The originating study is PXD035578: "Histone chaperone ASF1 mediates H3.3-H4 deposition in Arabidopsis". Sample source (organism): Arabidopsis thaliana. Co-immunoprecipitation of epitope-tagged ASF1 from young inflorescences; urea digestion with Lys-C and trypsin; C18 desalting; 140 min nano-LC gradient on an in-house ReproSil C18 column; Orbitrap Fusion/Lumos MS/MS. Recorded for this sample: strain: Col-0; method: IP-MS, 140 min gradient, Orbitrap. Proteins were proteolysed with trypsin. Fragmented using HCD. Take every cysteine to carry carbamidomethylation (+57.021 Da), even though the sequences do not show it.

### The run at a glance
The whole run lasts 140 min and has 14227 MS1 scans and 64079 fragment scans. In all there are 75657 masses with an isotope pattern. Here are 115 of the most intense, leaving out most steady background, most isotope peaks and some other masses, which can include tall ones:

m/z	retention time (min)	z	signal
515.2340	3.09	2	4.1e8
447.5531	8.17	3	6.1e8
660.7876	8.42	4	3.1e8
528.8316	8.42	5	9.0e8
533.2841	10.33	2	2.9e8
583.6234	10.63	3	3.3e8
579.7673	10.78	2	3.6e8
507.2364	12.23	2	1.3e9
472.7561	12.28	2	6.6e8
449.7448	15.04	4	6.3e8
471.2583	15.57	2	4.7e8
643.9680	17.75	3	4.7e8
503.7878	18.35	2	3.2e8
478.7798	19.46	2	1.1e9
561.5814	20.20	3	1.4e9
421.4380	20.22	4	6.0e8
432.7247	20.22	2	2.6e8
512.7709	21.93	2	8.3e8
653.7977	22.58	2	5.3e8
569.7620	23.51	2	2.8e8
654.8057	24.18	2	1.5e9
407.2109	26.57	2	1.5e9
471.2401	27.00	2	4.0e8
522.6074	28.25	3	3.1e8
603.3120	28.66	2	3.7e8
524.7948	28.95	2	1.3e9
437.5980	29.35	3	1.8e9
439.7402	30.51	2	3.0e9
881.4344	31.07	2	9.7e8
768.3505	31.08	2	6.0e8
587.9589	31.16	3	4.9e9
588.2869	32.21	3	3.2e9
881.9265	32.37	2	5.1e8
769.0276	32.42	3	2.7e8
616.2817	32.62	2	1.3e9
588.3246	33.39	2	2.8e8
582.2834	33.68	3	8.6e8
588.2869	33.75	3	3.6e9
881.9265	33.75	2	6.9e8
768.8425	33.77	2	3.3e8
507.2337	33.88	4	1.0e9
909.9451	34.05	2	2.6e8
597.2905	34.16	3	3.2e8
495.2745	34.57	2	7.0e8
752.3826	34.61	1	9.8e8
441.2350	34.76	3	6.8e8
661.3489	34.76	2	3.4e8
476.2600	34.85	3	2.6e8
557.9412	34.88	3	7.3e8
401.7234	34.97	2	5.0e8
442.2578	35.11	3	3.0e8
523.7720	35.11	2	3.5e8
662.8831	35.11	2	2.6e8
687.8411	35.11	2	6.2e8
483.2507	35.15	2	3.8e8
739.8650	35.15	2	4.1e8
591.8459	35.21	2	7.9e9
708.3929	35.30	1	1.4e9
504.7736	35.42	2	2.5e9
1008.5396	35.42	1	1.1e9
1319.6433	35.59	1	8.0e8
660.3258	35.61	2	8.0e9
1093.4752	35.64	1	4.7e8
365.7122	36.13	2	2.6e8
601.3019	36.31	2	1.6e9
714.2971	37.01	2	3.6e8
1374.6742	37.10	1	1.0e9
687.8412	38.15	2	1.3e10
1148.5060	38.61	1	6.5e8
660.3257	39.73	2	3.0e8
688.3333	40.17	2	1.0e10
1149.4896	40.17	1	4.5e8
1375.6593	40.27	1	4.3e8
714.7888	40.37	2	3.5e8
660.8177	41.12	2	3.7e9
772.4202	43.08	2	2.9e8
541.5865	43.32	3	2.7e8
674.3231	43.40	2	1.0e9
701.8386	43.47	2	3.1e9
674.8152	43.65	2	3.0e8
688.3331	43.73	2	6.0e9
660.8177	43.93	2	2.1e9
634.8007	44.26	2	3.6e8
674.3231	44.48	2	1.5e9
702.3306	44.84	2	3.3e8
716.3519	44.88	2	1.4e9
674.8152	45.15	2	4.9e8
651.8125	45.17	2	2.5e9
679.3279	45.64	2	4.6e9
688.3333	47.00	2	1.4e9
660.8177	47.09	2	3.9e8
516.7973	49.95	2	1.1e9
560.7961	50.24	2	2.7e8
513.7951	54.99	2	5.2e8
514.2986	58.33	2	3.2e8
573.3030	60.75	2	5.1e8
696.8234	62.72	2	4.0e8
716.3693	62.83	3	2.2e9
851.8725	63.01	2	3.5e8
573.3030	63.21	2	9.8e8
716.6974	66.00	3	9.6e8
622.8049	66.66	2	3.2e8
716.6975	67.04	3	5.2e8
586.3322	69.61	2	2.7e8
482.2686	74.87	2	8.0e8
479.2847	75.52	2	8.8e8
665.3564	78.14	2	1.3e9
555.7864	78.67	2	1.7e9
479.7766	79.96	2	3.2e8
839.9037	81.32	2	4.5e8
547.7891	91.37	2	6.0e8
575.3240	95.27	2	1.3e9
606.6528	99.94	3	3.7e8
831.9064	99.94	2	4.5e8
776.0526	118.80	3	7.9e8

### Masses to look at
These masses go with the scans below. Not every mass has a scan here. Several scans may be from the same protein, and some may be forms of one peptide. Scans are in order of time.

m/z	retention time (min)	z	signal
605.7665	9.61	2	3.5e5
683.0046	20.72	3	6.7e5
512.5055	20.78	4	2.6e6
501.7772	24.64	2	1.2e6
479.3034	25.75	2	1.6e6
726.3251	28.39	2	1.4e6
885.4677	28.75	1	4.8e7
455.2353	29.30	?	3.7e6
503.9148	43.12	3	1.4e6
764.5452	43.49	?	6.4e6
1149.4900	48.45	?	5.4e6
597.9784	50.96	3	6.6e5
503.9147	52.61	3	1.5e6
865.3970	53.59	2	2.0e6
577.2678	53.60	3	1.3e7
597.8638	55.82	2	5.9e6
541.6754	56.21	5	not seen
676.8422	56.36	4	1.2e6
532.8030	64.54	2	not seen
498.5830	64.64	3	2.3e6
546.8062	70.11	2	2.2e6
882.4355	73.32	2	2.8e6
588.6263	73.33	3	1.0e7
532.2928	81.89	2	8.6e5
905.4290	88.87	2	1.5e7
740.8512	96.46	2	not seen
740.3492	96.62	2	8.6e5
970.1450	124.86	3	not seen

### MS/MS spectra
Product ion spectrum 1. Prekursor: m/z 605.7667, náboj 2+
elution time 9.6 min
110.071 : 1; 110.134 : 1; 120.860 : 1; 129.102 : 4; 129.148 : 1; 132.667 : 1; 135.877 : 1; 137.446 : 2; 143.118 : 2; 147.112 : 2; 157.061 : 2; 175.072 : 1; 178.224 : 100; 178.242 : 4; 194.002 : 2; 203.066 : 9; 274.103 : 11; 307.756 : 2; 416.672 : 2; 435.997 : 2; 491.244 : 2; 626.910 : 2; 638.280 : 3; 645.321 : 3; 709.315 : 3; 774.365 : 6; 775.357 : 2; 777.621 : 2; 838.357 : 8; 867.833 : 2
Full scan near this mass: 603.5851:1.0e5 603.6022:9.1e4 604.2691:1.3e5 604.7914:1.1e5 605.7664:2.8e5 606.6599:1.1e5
Putative peptide: SDAVEAM(+15.99)ESQK - near certain
Fragment annotation: y1-H2O (129.102), y1 (147.112), a2 (175.072), b2 (203.066), b3 (274.103), y4 (491.244), y5 (638.280), y6-CH4SO (645.321), y6 (709.315), y7-CH4SO (774.365), y7 (838.357)

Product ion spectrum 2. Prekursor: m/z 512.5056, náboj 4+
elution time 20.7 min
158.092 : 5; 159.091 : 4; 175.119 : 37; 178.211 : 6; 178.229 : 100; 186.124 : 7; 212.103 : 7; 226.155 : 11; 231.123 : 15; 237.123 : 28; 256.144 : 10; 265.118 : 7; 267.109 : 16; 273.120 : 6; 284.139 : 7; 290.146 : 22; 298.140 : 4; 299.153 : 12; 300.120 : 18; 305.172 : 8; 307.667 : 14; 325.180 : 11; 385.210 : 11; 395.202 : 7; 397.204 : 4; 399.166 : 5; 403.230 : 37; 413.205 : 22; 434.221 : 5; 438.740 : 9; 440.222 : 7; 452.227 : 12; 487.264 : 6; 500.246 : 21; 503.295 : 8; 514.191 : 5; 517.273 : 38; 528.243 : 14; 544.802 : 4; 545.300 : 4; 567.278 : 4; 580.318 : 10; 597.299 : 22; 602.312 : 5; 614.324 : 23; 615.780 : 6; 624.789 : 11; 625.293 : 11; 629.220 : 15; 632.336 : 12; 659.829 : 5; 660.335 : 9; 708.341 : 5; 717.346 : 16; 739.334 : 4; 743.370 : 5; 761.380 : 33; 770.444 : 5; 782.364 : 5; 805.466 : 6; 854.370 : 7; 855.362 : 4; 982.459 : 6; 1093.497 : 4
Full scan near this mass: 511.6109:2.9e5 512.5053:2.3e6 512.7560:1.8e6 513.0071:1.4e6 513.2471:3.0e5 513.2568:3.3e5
Putative peptide: GKHEKPKPWDDDPNIDR - near certain
Fragment annotation: y1-NH3 (158.092), immonium W (159.091), y1 (175.119), b2 (186.124), int. PN (212.103), int. KP (226.155), int. PW-CO (256.144), int. HE (267.109), y2-NH3 (273.120), int. PW (284.139), y2 (290.146), y5-NH3²⁺ (299.153), b3-H2O (305.172), y5²⁺ (307.667), int. KHE (395.202), int. PWD (399.166), y3 (403.230), b11³⁺ (440.222), b4 (452.227), y4-NH3 (500.246), int. PWDD (514.191), y4 (517.273), b9²⁺ (544.802), b9²⁺+i (545.300), b5 (580.318), y5-NH3 (597.299), b10²⁺ (602.312), y5 (614.324), int. PWDDD (629.220), b11²⁺ (659.829), b12-H2O²⁺ (708.341), b12²⁺ (717.346), b7 (805.466)

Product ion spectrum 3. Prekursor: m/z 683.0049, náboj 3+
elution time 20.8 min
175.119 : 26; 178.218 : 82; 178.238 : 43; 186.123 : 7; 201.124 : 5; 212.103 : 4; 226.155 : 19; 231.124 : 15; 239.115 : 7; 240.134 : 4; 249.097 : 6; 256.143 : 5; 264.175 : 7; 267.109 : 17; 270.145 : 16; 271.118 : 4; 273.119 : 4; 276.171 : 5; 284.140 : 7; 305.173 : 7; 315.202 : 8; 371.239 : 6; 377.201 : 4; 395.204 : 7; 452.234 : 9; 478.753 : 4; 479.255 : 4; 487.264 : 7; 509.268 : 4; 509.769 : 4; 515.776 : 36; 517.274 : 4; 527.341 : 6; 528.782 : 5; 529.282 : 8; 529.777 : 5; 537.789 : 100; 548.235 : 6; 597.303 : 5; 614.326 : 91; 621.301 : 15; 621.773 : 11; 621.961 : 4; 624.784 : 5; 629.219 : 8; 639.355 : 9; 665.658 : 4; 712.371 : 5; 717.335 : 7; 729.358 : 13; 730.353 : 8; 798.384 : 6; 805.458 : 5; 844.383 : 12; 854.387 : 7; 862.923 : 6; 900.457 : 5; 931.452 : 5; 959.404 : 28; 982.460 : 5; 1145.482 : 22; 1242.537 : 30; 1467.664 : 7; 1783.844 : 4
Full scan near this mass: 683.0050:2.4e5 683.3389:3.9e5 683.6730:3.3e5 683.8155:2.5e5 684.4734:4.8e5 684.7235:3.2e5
Same neutral mass as scan 2, at another charge and at about the same time. The peaks in common include scan 2's b2, b4, b7, b12²⁺, y1, y4 and y5.
Putative peptide: GKHEKPKPWDDDPNIDR - near certain
Fragment annotation: y1 (175.119), b2 (186.123), y2-NH3 (273.119), b3-H2O (305.173), int. KHE (395.204), b4 (452.234), y4 (517.274), y5-NH3 (597.303), y5 (614.326), y15³⁺ (621.301), y10²⁺ (621.773), int. PWDDD (629.219), b12²⁺ (717.335), y6 (729.358), y13²⁺ (798.384), b7 (805.458), y7 (844.383), y14-NH3²⁺ (854.387), y14²⁺ (862.923), y15²⁺ (931.452), y8 (959.404), y9 (1145.482), y10 (1242.537), y12 (1467.664)

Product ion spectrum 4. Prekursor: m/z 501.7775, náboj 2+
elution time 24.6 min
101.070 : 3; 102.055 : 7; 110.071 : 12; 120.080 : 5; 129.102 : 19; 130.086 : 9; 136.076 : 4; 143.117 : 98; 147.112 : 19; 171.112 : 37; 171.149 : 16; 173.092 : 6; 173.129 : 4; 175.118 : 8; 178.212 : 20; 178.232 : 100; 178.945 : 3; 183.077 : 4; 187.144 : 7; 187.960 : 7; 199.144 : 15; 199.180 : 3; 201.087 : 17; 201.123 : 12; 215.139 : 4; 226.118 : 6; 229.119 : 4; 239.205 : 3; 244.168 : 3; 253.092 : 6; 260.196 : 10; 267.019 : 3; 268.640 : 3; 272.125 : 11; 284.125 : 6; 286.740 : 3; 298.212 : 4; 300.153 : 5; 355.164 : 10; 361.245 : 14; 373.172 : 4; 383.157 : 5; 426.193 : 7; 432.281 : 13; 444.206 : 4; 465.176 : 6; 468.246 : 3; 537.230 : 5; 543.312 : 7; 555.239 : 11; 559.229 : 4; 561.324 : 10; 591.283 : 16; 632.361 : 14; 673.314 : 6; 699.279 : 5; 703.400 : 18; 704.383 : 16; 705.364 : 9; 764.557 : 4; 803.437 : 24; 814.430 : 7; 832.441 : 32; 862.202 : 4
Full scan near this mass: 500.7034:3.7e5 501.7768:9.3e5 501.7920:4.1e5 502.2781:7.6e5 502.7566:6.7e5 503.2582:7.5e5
Putative peptide: AVEAAEATIK - near certain
Fragment annotation: immonium E (102.055), y1-H2O (129.102), y1-NH3 (130.086), a2 (143.117), y1 (147.112), b2 (171.112), y2 (260.196), int. EAA (272.125), b3 (300.153), y3 (361.245), int. AEAT (373.172), y4 (432.281), y5-H2O (543.312), y5 (561.324), y6 (632.361), y7 (703.400), y8-H2O (814.430), y8 (832.441)

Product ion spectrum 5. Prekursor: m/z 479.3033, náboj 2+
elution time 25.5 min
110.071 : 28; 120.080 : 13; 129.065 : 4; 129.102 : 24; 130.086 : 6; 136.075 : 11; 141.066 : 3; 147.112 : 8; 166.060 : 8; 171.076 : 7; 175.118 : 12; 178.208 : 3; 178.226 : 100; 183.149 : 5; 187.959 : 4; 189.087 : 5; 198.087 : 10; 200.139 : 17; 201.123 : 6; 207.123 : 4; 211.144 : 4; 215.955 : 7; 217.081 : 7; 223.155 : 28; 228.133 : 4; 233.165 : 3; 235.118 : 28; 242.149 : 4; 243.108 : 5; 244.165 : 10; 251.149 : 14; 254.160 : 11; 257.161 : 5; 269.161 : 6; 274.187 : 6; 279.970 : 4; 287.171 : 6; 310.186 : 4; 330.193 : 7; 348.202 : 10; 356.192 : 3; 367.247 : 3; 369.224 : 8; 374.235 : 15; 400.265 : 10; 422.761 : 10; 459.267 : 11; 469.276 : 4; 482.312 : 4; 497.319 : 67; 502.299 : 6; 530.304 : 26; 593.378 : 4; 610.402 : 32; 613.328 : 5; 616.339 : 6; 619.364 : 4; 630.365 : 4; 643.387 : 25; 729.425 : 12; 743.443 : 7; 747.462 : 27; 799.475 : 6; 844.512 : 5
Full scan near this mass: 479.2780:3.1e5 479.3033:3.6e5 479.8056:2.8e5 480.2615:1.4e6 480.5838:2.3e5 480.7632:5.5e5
Putative peptide: LPHIPRPK - near certain
Fragment annotation: immonium H (110.071), y1-H2O (129.102), y1-NH3 (130.086), y1 (147.112), a2 (183.149), b2 (211.144), y2 (244.165), b3-H2O (330.193), b3 (348.202), int. IPR (367.247), y6²⁺ (374.235), y3 (400.265), y7²⁺ (422.761), y4 (497.319), y5-NH3 (593.378), y5 (610.402), y6 (747.462), y7 (844.512)

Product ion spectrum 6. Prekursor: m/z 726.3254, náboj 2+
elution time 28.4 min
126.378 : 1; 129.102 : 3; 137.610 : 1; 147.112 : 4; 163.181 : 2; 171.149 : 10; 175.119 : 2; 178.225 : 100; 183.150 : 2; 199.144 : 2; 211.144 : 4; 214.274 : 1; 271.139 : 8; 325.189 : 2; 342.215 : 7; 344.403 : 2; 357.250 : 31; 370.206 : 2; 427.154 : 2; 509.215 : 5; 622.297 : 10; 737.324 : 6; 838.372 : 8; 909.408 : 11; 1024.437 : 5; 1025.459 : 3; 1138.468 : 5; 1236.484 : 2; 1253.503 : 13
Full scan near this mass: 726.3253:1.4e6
Putative peptide: VVDNDATDLSCSR - near certain
Fragment annotation: a2 (171.149), y1 (175.119), b2 (199.144), y4 (509.215), y5 (622.297), y6 (737.324), y7 (838.372), y8 (909.408), y9 (1024.437), y10 (1138.468), y11-NH3 (1236.484), y11 (1253.503)

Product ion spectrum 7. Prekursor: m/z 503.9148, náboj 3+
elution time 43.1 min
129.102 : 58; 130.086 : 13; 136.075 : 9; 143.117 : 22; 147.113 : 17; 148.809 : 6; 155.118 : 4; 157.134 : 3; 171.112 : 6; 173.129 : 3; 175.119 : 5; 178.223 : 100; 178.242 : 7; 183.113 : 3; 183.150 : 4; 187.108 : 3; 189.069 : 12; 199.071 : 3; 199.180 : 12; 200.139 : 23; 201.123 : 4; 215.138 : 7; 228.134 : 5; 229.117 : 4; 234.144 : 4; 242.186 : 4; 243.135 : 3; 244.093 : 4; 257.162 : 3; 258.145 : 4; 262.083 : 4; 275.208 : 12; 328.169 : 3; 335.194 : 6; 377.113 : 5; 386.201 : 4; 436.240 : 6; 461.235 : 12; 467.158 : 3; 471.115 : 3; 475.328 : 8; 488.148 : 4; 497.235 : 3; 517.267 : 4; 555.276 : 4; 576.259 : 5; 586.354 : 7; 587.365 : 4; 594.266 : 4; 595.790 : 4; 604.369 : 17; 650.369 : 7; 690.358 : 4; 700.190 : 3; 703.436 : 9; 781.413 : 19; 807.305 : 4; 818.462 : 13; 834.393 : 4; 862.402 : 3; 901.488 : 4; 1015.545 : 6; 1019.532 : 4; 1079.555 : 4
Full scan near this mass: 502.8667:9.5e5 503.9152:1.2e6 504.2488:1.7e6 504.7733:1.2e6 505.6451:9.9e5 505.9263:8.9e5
Putative peptide: MGLENM(+15.99)DVESLKK - near certain
Fragment annotation: y1-H2O (129.102), y1-NH3 (130.086), y1 (147.113), b2 (189.069), y2 (275.208), int. NM(+15.99)D (377.113), y4 (475.328), y5-H2O (586.354), y10-H2O²⁺ (595.790), y5 (604.369), y6 (703.436), b7 (807.305), y7 (818.462), y9-CH4SO (1015.545), y9 (1079.555)

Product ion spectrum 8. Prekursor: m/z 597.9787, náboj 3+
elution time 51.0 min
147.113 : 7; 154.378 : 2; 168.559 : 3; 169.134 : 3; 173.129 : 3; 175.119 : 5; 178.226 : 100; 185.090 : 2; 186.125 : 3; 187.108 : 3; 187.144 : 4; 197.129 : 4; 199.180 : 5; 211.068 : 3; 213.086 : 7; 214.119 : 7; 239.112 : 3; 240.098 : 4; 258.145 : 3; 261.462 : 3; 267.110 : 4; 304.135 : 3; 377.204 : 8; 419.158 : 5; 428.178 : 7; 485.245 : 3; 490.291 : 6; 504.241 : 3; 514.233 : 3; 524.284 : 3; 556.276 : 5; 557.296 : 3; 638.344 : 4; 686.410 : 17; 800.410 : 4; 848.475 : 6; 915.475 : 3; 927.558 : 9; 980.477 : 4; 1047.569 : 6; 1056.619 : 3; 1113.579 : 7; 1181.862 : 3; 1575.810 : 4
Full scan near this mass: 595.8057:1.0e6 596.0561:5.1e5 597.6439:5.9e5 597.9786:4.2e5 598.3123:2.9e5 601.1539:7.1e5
Putative peptide: EGYSIKPTNDPVITEK with an M+1 precursor - very likely
Fragment annotation: y1 (147.113), y2-H2O (258.145), y3 (377.204), b4-H2O (419.158), y4 (490.291), y10²⁺ (557.296), y6 (686.410), y8 (915.475), y10 (1113.579)

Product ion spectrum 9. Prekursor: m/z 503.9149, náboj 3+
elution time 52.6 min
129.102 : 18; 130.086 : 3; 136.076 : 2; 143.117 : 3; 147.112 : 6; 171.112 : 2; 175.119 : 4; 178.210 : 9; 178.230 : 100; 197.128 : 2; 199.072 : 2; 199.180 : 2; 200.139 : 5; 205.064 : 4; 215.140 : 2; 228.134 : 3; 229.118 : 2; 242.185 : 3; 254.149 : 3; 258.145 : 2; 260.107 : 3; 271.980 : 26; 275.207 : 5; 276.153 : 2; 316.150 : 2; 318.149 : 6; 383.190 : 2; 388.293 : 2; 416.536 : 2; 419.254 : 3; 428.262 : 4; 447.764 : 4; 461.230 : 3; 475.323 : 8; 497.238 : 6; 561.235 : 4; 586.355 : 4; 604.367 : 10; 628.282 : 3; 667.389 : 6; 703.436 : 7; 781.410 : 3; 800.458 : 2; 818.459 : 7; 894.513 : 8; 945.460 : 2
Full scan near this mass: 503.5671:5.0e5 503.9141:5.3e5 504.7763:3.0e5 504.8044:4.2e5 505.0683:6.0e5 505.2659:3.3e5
The same precursor as scan 7, but 9 min later. A modification may sit on another residue here, which would move the fragments between the two sites. The peaks in common include scan 7's y1, y2, y4, y5, y6 and y7.
Putative peptide: M(+15.99)GLENMDVESLKK - near certain
Fragment annotation: y1-H2O (129.102), y1-NH3 (130.086), y1 (147.112), b2 (205.064), b3-CH4SO (254.149), y2 (275.207), int. VES (316.150), b3 (318.149), b4-CH4SO (383.190), y3 (388.293), y4 (475.323), b5-CH4SO (497.238), b5 (561.235), y5-H2O (586.355), y5 (604.367), y6 (703.436), y7-H2O (800.458), y7 (818.459)

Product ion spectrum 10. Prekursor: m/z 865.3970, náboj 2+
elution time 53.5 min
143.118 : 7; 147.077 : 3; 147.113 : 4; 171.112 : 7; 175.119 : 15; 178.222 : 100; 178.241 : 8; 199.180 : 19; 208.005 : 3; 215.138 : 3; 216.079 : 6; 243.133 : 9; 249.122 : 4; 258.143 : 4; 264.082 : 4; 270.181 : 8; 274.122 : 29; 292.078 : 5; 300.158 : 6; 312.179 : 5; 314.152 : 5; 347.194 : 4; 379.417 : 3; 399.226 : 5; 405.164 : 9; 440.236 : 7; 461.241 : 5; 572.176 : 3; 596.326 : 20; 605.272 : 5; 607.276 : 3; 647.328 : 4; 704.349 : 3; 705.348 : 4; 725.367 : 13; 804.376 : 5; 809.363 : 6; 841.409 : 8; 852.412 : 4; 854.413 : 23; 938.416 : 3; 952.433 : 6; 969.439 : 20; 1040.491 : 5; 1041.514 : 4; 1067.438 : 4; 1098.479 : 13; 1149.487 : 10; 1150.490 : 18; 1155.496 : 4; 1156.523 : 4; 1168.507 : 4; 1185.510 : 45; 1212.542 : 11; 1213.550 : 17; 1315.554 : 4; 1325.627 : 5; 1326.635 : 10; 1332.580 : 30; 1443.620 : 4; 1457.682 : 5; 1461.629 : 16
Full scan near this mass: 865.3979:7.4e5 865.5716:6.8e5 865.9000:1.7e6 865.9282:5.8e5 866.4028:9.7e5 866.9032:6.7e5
Putative peptide: ICMLGDAQHVEEAEK - very likely
Fragment annotation: y1 (147.113), y2-H2O (258.143), b2 (274.122), y3 (347.194), b3 (405.164), y5 (605.272), y6 (704.349), y7 (841.409), y8-NH3 (952.433), y9 (1040.491), y11 (1212.542), y12 (1325.627)
Likely interfering peptide: VGIEFSEDEEGVQHR (2+, m/z 865.90): y1 (175.119), b3 (270.181), y2 (312.179), b4 (399.226), y3 (440.236), y5 (596.326), y6 (725.367), y7 (854.413), y8 (969.439), y9 (1098.479), y10 (1185.510), y11 (1332.580), y12 (1461.629)

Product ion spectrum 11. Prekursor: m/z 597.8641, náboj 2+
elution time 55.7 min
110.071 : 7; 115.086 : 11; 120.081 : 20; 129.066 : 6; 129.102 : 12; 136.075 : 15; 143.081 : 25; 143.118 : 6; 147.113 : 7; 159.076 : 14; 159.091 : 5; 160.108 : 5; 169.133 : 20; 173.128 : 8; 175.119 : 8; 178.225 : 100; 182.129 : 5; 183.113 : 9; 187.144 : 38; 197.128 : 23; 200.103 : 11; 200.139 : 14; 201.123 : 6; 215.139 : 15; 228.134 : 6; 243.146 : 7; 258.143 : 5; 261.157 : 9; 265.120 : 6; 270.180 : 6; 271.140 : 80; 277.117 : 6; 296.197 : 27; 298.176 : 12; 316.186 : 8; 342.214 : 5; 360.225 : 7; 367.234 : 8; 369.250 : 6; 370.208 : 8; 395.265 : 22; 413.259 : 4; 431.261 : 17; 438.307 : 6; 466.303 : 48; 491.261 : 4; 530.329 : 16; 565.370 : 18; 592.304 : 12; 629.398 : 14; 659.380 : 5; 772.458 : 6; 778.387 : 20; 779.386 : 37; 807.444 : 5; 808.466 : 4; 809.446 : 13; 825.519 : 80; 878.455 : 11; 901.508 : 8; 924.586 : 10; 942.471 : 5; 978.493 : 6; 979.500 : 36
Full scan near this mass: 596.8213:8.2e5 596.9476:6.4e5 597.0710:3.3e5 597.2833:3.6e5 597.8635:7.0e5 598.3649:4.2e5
Putative peptide: unassigned

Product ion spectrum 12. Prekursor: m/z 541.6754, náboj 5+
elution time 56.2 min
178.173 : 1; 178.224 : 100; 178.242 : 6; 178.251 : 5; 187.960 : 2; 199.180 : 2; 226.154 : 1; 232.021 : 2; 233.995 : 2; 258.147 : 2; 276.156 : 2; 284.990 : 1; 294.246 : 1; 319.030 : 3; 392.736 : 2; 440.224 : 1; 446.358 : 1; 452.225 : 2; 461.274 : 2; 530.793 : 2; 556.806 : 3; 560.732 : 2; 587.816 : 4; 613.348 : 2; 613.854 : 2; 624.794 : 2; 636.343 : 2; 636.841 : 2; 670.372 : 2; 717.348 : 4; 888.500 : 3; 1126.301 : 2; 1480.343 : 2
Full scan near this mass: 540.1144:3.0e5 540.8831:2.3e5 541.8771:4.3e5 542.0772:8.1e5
Relative to scan 2, the neutral mass is about 657.35 Da heavier. Shared peaks include scan 2's b4, b11³⁺ and b12²⁺. Moved by the same mass, divided by the ion's charge: scan 2's y5²⁺ to 636.343 (y10²⁺ here).
Putative peptide: GKHEKPKPWDDDPNIDRWTIEK - very likely
Fragment annotation: y2-H2O (258.147), y2 (276.156), b11³⁺ (440.224), b4 (452.225), y8²⁺ (530.793), y9²⁺ (587.816), y10²⁺ (636.343), y10²⁺+i (636.841), b12²⁺ (717.348)

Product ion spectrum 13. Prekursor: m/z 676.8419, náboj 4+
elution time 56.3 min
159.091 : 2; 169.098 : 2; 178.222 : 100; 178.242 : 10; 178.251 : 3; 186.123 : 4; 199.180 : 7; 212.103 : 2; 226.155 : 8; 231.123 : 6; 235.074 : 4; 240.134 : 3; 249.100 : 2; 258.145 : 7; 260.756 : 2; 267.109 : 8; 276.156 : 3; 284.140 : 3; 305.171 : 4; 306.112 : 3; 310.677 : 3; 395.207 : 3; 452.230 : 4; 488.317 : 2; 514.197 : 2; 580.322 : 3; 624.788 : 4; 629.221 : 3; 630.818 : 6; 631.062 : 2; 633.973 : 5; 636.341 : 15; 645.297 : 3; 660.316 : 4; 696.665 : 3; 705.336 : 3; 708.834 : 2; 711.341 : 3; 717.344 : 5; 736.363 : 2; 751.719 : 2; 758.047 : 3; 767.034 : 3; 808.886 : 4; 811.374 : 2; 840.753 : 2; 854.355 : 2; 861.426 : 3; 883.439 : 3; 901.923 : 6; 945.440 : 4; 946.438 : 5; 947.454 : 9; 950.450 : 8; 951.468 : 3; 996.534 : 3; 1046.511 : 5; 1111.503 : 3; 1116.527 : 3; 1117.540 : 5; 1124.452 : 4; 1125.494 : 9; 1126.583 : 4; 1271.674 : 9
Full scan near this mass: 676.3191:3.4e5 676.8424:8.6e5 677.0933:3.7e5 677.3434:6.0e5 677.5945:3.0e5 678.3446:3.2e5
The same neutral mass as scan 12, at another charge and at about the same time. Recurring here: scan 12's b4, b12²⁺, y2 and y10²⁺.
Putative peptide: GKHEKPKPWDDDPNIDRWTIEK - very likely
Fragment annotation: immonium W (159.091), b2-NH3 (169.098), b2 (186.123), y2-H2O (258.145), y2 (276.156), b3-H2O (305.171), int. KHE (395.207), b4 (452.230), int. PWDD (514.197), b5 (580.322), int. PWDDD (629.221), y15³⁺ (633.973), y10²⁺ (636.341), b12-NH3²⁺ (708.834), b12²⁺ (717.344), y18³⁺ (751.719), y13²⁺ (808.886), y14²⁺ (901.923), y15²⁺ (950.450), y10 (1271.674)

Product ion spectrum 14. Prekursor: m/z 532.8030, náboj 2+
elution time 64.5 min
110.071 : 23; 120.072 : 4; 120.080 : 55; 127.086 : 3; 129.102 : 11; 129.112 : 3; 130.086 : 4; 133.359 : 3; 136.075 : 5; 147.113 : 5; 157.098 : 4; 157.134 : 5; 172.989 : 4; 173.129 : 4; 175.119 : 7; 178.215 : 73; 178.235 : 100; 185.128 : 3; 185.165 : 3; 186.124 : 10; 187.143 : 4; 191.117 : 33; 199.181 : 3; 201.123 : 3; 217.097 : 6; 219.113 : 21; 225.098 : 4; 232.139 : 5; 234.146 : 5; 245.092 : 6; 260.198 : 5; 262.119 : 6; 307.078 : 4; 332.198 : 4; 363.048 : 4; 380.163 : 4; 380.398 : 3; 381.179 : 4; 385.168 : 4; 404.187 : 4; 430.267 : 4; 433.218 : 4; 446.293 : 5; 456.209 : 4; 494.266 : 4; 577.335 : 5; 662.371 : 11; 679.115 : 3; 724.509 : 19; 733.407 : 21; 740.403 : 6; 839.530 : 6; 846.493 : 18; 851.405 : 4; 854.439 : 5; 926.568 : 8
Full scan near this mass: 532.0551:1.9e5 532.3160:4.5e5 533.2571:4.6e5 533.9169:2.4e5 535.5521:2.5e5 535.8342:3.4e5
Putative peptide: AFLASESVIK - near certain
Fragment annotation: immonium F (120.080), y1-H2O (129.102), y1-NH3 (130.086), y1 (147.113), a2 (191.117), b2 (219.113), y2 (260.198), b3 (332.198), y4 (446.293), y6 (662.371), y7 (733.407), y8 (846.493)

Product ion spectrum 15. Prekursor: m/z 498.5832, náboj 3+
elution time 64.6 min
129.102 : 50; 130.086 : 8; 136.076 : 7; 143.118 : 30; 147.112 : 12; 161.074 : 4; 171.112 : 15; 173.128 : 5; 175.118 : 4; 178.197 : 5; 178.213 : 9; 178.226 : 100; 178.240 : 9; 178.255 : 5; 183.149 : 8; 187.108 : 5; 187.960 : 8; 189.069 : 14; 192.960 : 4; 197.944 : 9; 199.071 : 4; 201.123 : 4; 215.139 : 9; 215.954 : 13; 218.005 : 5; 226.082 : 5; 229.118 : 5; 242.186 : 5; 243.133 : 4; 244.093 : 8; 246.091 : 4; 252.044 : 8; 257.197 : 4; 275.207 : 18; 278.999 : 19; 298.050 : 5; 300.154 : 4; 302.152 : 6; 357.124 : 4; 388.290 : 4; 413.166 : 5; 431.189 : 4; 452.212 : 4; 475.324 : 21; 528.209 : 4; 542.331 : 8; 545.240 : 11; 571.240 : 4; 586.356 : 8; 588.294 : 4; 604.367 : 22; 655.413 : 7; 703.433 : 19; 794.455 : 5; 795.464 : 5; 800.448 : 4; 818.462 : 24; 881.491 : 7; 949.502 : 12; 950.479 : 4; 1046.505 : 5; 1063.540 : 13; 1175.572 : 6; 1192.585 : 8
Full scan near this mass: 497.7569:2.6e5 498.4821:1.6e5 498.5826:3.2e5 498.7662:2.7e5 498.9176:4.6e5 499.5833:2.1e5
Relative to scan 7, the neutral mass is about 15.99 Da lighter. The peaks in common include scan 7's b2, y1, y2, y4, y5, y6 and y7. Moved by the same mass: scan 7's y9 to 1063.540.
Putative peptide: MGLENMDVESLKK - near certain
Fragment annotation: y1-H2O (129.102), y1-NH3 (130.086), y1 (147.112), a2 (161.074), b2 (189.069), y2-H2O (257.197), y2 (275.207), int. GLE (300.154), b3 (302.152), y3 (388.290), b4 (431.189), y4 (475.324), b5-NH3 (528.209), b5 (545.240), y5-H2O (586.356), y5 (604.367), y6 (703.433), y7-H2O (800.448), y7 (818.462), y8 (949.502), y9-NH3 (1046.505), y9 (1063.540), y10-NH3 (1175.572), y10 (1192.585)

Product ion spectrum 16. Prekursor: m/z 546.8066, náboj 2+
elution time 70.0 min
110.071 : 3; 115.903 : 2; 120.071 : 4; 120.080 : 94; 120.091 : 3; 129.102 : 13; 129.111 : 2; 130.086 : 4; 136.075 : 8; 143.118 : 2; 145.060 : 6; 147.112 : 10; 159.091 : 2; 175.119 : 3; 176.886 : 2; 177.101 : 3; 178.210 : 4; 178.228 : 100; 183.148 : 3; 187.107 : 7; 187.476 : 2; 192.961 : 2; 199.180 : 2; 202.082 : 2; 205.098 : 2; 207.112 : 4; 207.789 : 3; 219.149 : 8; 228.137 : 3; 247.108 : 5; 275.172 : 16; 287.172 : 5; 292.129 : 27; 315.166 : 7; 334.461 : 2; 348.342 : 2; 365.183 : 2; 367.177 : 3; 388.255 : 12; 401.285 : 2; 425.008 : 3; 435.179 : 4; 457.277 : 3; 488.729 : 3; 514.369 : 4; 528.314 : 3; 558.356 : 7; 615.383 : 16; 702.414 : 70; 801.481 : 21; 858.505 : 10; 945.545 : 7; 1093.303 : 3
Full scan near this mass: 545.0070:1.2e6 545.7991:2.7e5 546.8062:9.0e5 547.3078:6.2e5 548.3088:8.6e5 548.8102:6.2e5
Putative peptide: SGFVSGGLLGAK - near certain
Fragment annotation: immonium F (120.080), y1-H2O (129.102), y1-NH3 (130.086), b2 (145.060), y1 (147.112), int. GF-CO (177.101), int. VS (187.107), int. SGG (202.082), int. GF (205.098), y3 (275.172), b3 (292.129), int. SGGL (315.166), y4 (388.255), y6 (558.356), y7 (615.383), y8 (702.414), y9 (801.481)

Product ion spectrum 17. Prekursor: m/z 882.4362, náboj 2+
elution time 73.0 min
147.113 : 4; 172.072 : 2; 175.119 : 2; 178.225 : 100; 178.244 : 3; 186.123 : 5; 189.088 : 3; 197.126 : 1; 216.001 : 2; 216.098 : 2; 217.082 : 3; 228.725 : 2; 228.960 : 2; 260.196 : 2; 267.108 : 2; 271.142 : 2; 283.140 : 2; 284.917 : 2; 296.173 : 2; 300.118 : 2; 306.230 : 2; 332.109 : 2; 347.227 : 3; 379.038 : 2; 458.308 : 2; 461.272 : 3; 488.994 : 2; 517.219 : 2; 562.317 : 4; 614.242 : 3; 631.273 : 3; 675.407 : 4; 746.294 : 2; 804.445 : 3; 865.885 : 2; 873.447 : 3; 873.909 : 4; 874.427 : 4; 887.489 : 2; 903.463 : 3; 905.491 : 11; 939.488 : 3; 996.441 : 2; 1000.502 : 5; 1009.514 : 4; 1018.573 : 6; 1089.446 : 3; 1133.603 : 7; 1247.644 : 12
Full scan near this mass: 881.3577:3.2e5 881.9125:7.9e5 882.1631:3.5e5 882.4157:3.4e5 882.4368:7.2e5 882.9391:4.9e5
Putative peptide: SEDGKNDITELTNSLK - near certain
Fragment annotation: y1 (147.113), a2 (189.088), b2 (217.082), y2 (260.196), b3 (332.109), y3 (347.227), y4 (461.272), b5 (517.219), y5 (562.317), b6-NH3 (614.242), b6 (631.273), y6 (675.407), b7 (746.294), y7 (804.445), y8-H2O (887.489), y8 (905.491), y9 (1018.573), y10 (1133.603), y11 (1247.644)

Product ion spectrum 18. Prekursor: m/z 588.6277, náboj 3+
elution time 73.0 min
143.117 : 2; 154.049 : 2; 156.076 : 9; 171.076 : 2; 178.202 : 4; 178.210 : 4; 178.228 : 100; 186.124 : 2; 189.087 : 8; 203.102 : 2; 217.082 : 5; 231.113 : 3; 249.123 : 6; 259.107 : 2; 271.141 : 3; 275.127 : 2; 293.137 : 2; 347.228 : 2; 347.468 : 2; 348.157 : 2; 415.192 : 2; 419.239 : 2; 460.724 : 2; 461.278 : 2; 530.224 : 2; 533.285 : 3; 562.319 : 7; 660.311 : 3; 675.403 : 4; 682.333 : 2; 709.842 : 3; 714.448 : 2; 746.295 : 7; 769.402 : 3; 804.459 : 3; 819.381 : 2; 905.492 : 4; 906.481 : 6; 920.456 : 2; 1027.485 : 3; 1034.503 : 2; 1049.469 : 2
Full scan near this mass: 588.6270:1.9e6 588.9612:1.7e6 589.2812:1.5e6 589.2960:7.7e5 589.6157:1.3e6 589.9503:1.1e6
The same neutral mass as scan 17, at another charge and at about the same time. Recurring here: scan 17's b2, b7, y3, y5, y6 and y8.
Putative peptide: SEDGKNDITELTNSLK - near certain
Fragment annotation: a2 (189.087), b2 (217.082), y3 (347.228), y5 (562.319), y6 (675.403), b7 (746.295), y8 (905.492)

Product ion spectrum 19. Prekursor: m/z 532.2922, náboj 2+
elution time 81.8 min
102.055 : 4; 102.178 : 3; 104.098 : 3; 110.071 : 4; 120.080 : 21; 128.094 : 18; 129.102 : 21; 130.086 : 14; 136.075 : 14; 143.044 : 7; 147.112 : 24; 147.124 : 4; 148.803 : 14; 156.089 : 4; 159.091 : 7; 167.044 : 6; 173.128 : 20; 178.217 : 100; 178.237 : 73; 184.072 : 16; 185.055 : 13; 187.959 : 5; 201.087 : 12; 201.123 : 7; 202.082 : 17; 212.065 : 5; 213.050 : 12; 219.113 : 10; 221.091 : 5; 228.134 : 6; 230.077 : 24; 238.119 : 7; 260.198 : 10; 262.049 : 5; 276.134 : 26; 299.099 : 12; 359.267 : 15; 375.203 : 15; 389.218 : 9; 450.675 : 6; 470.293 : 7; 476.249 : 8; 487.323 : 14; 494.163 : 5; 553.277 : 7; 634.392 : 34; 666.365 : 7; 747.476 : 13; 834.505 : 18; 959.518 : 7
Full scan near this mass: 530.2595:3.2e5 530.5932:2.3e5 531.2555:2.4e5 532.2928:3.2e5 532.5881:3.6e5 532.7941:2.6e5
Putative peptide: NDSLFQVIK - near certain
Fragment annotation: immonium F (120.080), y1-H2O (129.102), y1-NH3 (130.086), y1 (147.112), a2 (202.082), b2-H2O (212.065), b2-NH3 (213.050), b2 (230.077), y2 (260.198), b3-H2O (299.099), y3 (359.267), int. FQV (375.203), int. LFQ (389.218), y4-NH3 (470.293), int. SLFQ (476.249), y4 (487.323), y5 (634.392), y6 (747.476), y7 (834.505)

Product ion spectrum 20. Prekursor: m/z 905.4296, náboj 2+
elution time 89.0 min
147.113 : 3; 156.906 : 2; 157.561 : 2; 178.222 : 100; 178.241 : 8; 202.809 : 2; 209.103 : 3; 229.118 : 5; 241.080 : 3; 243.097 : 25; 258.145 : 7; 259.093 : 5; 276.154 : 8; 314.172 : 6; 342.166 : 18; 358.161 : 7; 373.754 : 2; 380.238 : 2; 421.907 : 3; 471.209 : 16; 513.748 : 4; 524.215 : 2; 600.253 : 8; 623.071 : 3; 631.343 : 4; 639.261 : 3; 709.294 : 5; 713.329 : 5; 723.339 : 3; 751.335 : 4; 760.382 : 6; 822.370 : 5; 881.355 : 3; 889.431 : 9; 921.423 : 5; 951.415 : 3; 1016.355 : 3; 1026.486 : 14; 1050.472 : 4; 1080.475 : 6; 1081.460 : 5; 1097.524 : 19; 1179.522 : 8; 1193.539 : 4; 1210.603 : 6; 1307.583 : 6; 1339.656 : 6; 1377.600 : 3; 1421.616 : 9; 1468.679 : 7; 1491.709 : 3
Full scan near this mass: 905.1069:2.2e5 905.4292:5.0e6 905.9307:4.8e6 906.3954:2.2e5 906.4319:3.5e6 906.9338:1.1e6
Putative peptide: (+42.01)-AEVEEIAHEEQNIEK - near certain
Fragment annotation: y1 (147.113), int. AH (209.103), int. EV (229.118), int. EE-H2O (241.080), b2 (243.097), y2-H2O (258.145), int. EE (259.093), y2 (276.154), a3 (314.172), b3 (342.166), int. EVE (358.161), b4 (471.209), y8²⁺ (513.748), b5 (600.253), y5 (631.343), b6 (713.329), y6 (760.382), y7 (889.431), b8 (921.423), y8 (1026.486), b9 (1050.472), y9 (1097.524), b10 (1179.522), y10 (1210.603), b11 (1307.583), y11 (1339.656), b12 (1421.616), y12 (1468.679)

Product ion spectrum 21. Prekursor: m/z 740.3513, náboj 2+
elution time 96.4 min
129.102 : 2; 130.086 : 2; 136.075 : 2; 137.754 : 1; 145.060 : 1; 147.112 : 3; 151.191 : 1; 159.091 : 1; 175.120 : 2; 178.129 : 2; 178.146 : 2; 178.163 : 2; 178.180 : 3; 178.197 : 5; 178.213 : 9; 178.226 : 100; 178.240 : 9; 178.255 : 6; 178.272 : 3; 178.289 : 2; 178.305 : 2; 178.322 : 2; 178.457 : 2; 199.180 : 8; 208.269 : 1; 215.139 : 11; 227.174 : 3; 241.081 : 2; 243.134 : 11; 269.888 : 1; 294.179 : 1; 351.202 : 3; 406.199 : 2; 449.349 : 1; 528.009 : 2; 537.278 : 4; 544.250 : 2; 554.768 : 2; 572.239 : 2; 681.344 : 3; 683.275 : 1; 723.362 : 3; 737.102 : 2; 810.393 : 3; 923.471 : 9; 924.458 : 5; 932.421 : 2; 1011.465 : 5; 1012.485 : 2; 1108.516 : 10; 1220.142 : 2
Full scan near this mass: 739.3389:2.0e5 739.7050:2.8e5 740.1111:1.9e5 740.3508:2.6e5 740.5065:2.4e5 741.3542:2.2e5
Putative peptide: IEEPSSNWWGFK - near certain
Fragment annotation: y1-H2O (129.102), y1-NH3 (130.086), y1 (147.112), immonium W (159.091), a2 (215.139), b2 (243.134), y2 (294.179), y3 (351.202), y4 (537.278), y9²⁺ (554.768), y5 (723.362), y8 (1011.465), y9 (1108.516)

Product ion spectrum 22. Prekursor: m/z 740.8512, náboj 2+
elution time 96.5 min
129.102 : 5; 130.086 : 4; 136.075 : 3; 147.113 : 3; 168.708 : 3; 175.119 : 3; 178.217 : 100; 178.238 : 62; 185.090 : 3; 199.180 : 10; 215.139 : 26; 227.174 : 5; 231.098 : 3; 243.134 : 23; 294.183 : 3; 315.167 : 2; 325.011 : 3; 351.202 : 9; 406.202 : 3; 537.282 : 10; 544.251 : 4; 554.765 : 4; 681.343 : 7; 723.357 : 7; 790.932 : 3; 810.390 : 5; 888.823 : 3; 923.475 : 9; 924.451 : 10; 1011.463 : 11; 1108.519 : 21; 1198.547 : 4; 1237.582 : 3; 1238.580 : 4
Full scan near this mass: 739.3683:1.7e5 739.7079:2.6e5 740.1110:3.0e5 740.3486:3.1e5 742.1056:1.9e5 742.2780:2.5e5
Putative peptide: IEEPSSNWWGFK with an M+1 precursor - near certain
Fragment annotation: y1-H2O (129.102), y1-NH3 (130.086), y1 (147.113), a2 (215.139), b2 (243.134), y2 (294.183), y3 (351.202), y4 (537.282), y9²⁺ (554.765), y5 (723.357), y8 (1011.463), y9 (1108.519)

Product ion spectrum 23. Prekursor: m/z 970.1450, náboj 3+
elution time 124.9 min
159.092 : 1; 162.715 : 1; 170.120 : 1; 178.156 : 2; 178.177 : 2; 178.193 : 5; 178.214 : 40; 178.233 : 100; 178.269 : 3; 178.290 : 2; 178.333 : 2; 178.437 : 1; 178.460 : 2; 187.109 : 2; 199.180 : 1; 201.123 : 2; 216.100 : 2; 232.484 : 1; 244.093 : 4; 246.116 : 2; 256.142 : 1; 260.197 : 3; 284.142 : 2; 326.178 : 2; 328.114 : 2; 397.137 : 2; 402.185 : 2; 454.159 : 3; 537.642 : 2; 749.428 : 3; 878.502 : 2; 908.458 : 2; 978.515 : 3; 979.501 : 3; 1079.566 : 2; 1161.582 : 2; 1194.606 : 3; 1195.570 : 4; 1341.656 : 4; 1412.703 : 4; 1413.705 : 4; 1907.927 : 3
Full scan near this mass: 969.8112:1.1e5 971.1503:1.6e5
Putative peptide: QDTSGVGLDKPNPWAFDTTQFDNILK with an M+1 precursor - very likely
Fragment annotation: immonium W (159.092), a2 (216.100), b2 (244.093), y2 (260.197), b3-NH3 (328.114), y6 (749.428), y8 (978.515), y9 (1079.566), y10 (1194.606), b12-NH3 (1195.570), y11 (1341.656), y12 (1412.703), y12+i (1413.705)

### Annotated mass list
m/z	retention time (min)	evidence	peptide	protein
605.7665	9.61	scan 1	SDAVEAM(+15.99)ESQK	At2g21870
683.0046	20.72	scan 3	GKHEKPKPWDDDPNIDR	KRR-R motif-containing protein 1 (A0A7G2F802)
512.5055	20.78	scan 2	GKHEKPKPWDDDPNIDR	KRR-R motif-containing protein 1 (A0A7G2F802)
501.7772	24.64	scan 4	AVEAAEATIK	KRR-R motif-containing protein 1 (A0A7G2F802)
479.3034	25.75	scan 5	LPHIPRPK	RPL10AA (or a close relative)
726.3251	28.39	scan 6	VVDNDATDLSCSR	KRR-R motif-containing protein 1 (A0A7G2F802)
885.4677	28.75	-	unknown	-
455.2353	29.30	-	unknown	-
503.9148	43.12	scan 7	MGLENM(+15.99)DVESLKK	RPL10AA
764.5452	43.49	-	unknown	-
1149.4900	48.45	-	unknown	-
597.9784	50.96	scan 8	EGYSIKPTNDPVITEK with an M+1 precursor	KRR-R motif-containing protein 1 (A0A7G2F802)
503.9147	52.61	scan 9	M(+15.99)GLENMDVESLKK	RPL10AA
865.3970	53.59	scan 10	ICMLGDAQHVEEAEK	RPL10AA (or a close relative)
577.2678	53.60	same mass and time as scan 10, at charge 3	ICMLGDAQHVEEAEK	RPL10AA (or a close relative)
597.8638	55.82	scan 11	unknown	-
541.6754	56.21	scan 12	GKHEKPKPWDDDPNIDRWTIEK	KRR-R motif-containing protein 1 (A0A7G2F802)
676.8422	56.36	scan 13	GKHEKPKPWDDDPNIDRWTIEK	KRR-R motif-containing protein 1 (A0A7G2F802)
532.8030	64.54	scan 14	AFLASESVIK	RPL10AA (or a close relative)
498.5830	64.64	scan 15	MGLENMDVESLKK	RPL10AA
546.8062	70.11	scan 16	SGFVSGGLLGAK	GDP1
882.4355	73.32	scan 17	SEDGKNDITELTNSLK	KRR-R motif-containing protein 1 (A0A7G2F802)
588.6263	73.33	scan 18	SEDGKNDITELTNSLK	KRR-R motif-containing protein 1 (A0A7G2F802)
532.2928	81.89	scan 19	NDSLFQVIK	KRR-R motif-containing protein 1 (A0A7G2F802)
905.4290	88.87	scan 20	(+42.01)-AEVEEIAHEEQNIEK	KRR-R motif-containing protein 1 (A0A7G2F802)
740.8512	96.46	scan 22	IEEPSSNWWGFK with an M+1 precursor	GDP1
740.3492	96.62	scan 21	IEEPSSNWWGFK	GDP1
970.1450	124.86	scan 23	QDTSGVGLDKPNPWAFDTTQFDNILK with an M+1 precursor	GDP1

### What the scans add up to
- Scans 2, 3, 4, 6, 8, 12, 13, 17, 18, 19 and 20: 8 peptides of KRR-R motif-containing protein 1 (AT9943_LOCUS18663, A0A7G2F802). These scans cover residues 2-16, 22-43, 335-350, 1081-1099, 1689-1704 and 1735-1747 of its 1776 residues.
- Scans 5, 7, 9, 10, 14 and 15: 4 peptides of Large ribosomal subunit protein uL1z (RPL10AA, Q8VZB9). These scans cover residues 54-61, 64-91 and 108-117 of its 216 residues. 3 of the peptides could also come from a close relative.
- Scans 16, 21, 22 and 23: 3 peptides of G-patch domain-containing protein 1 (GDP1, Q940M0). These scans cover residues 51-76 and 182-205 of its 391 residues.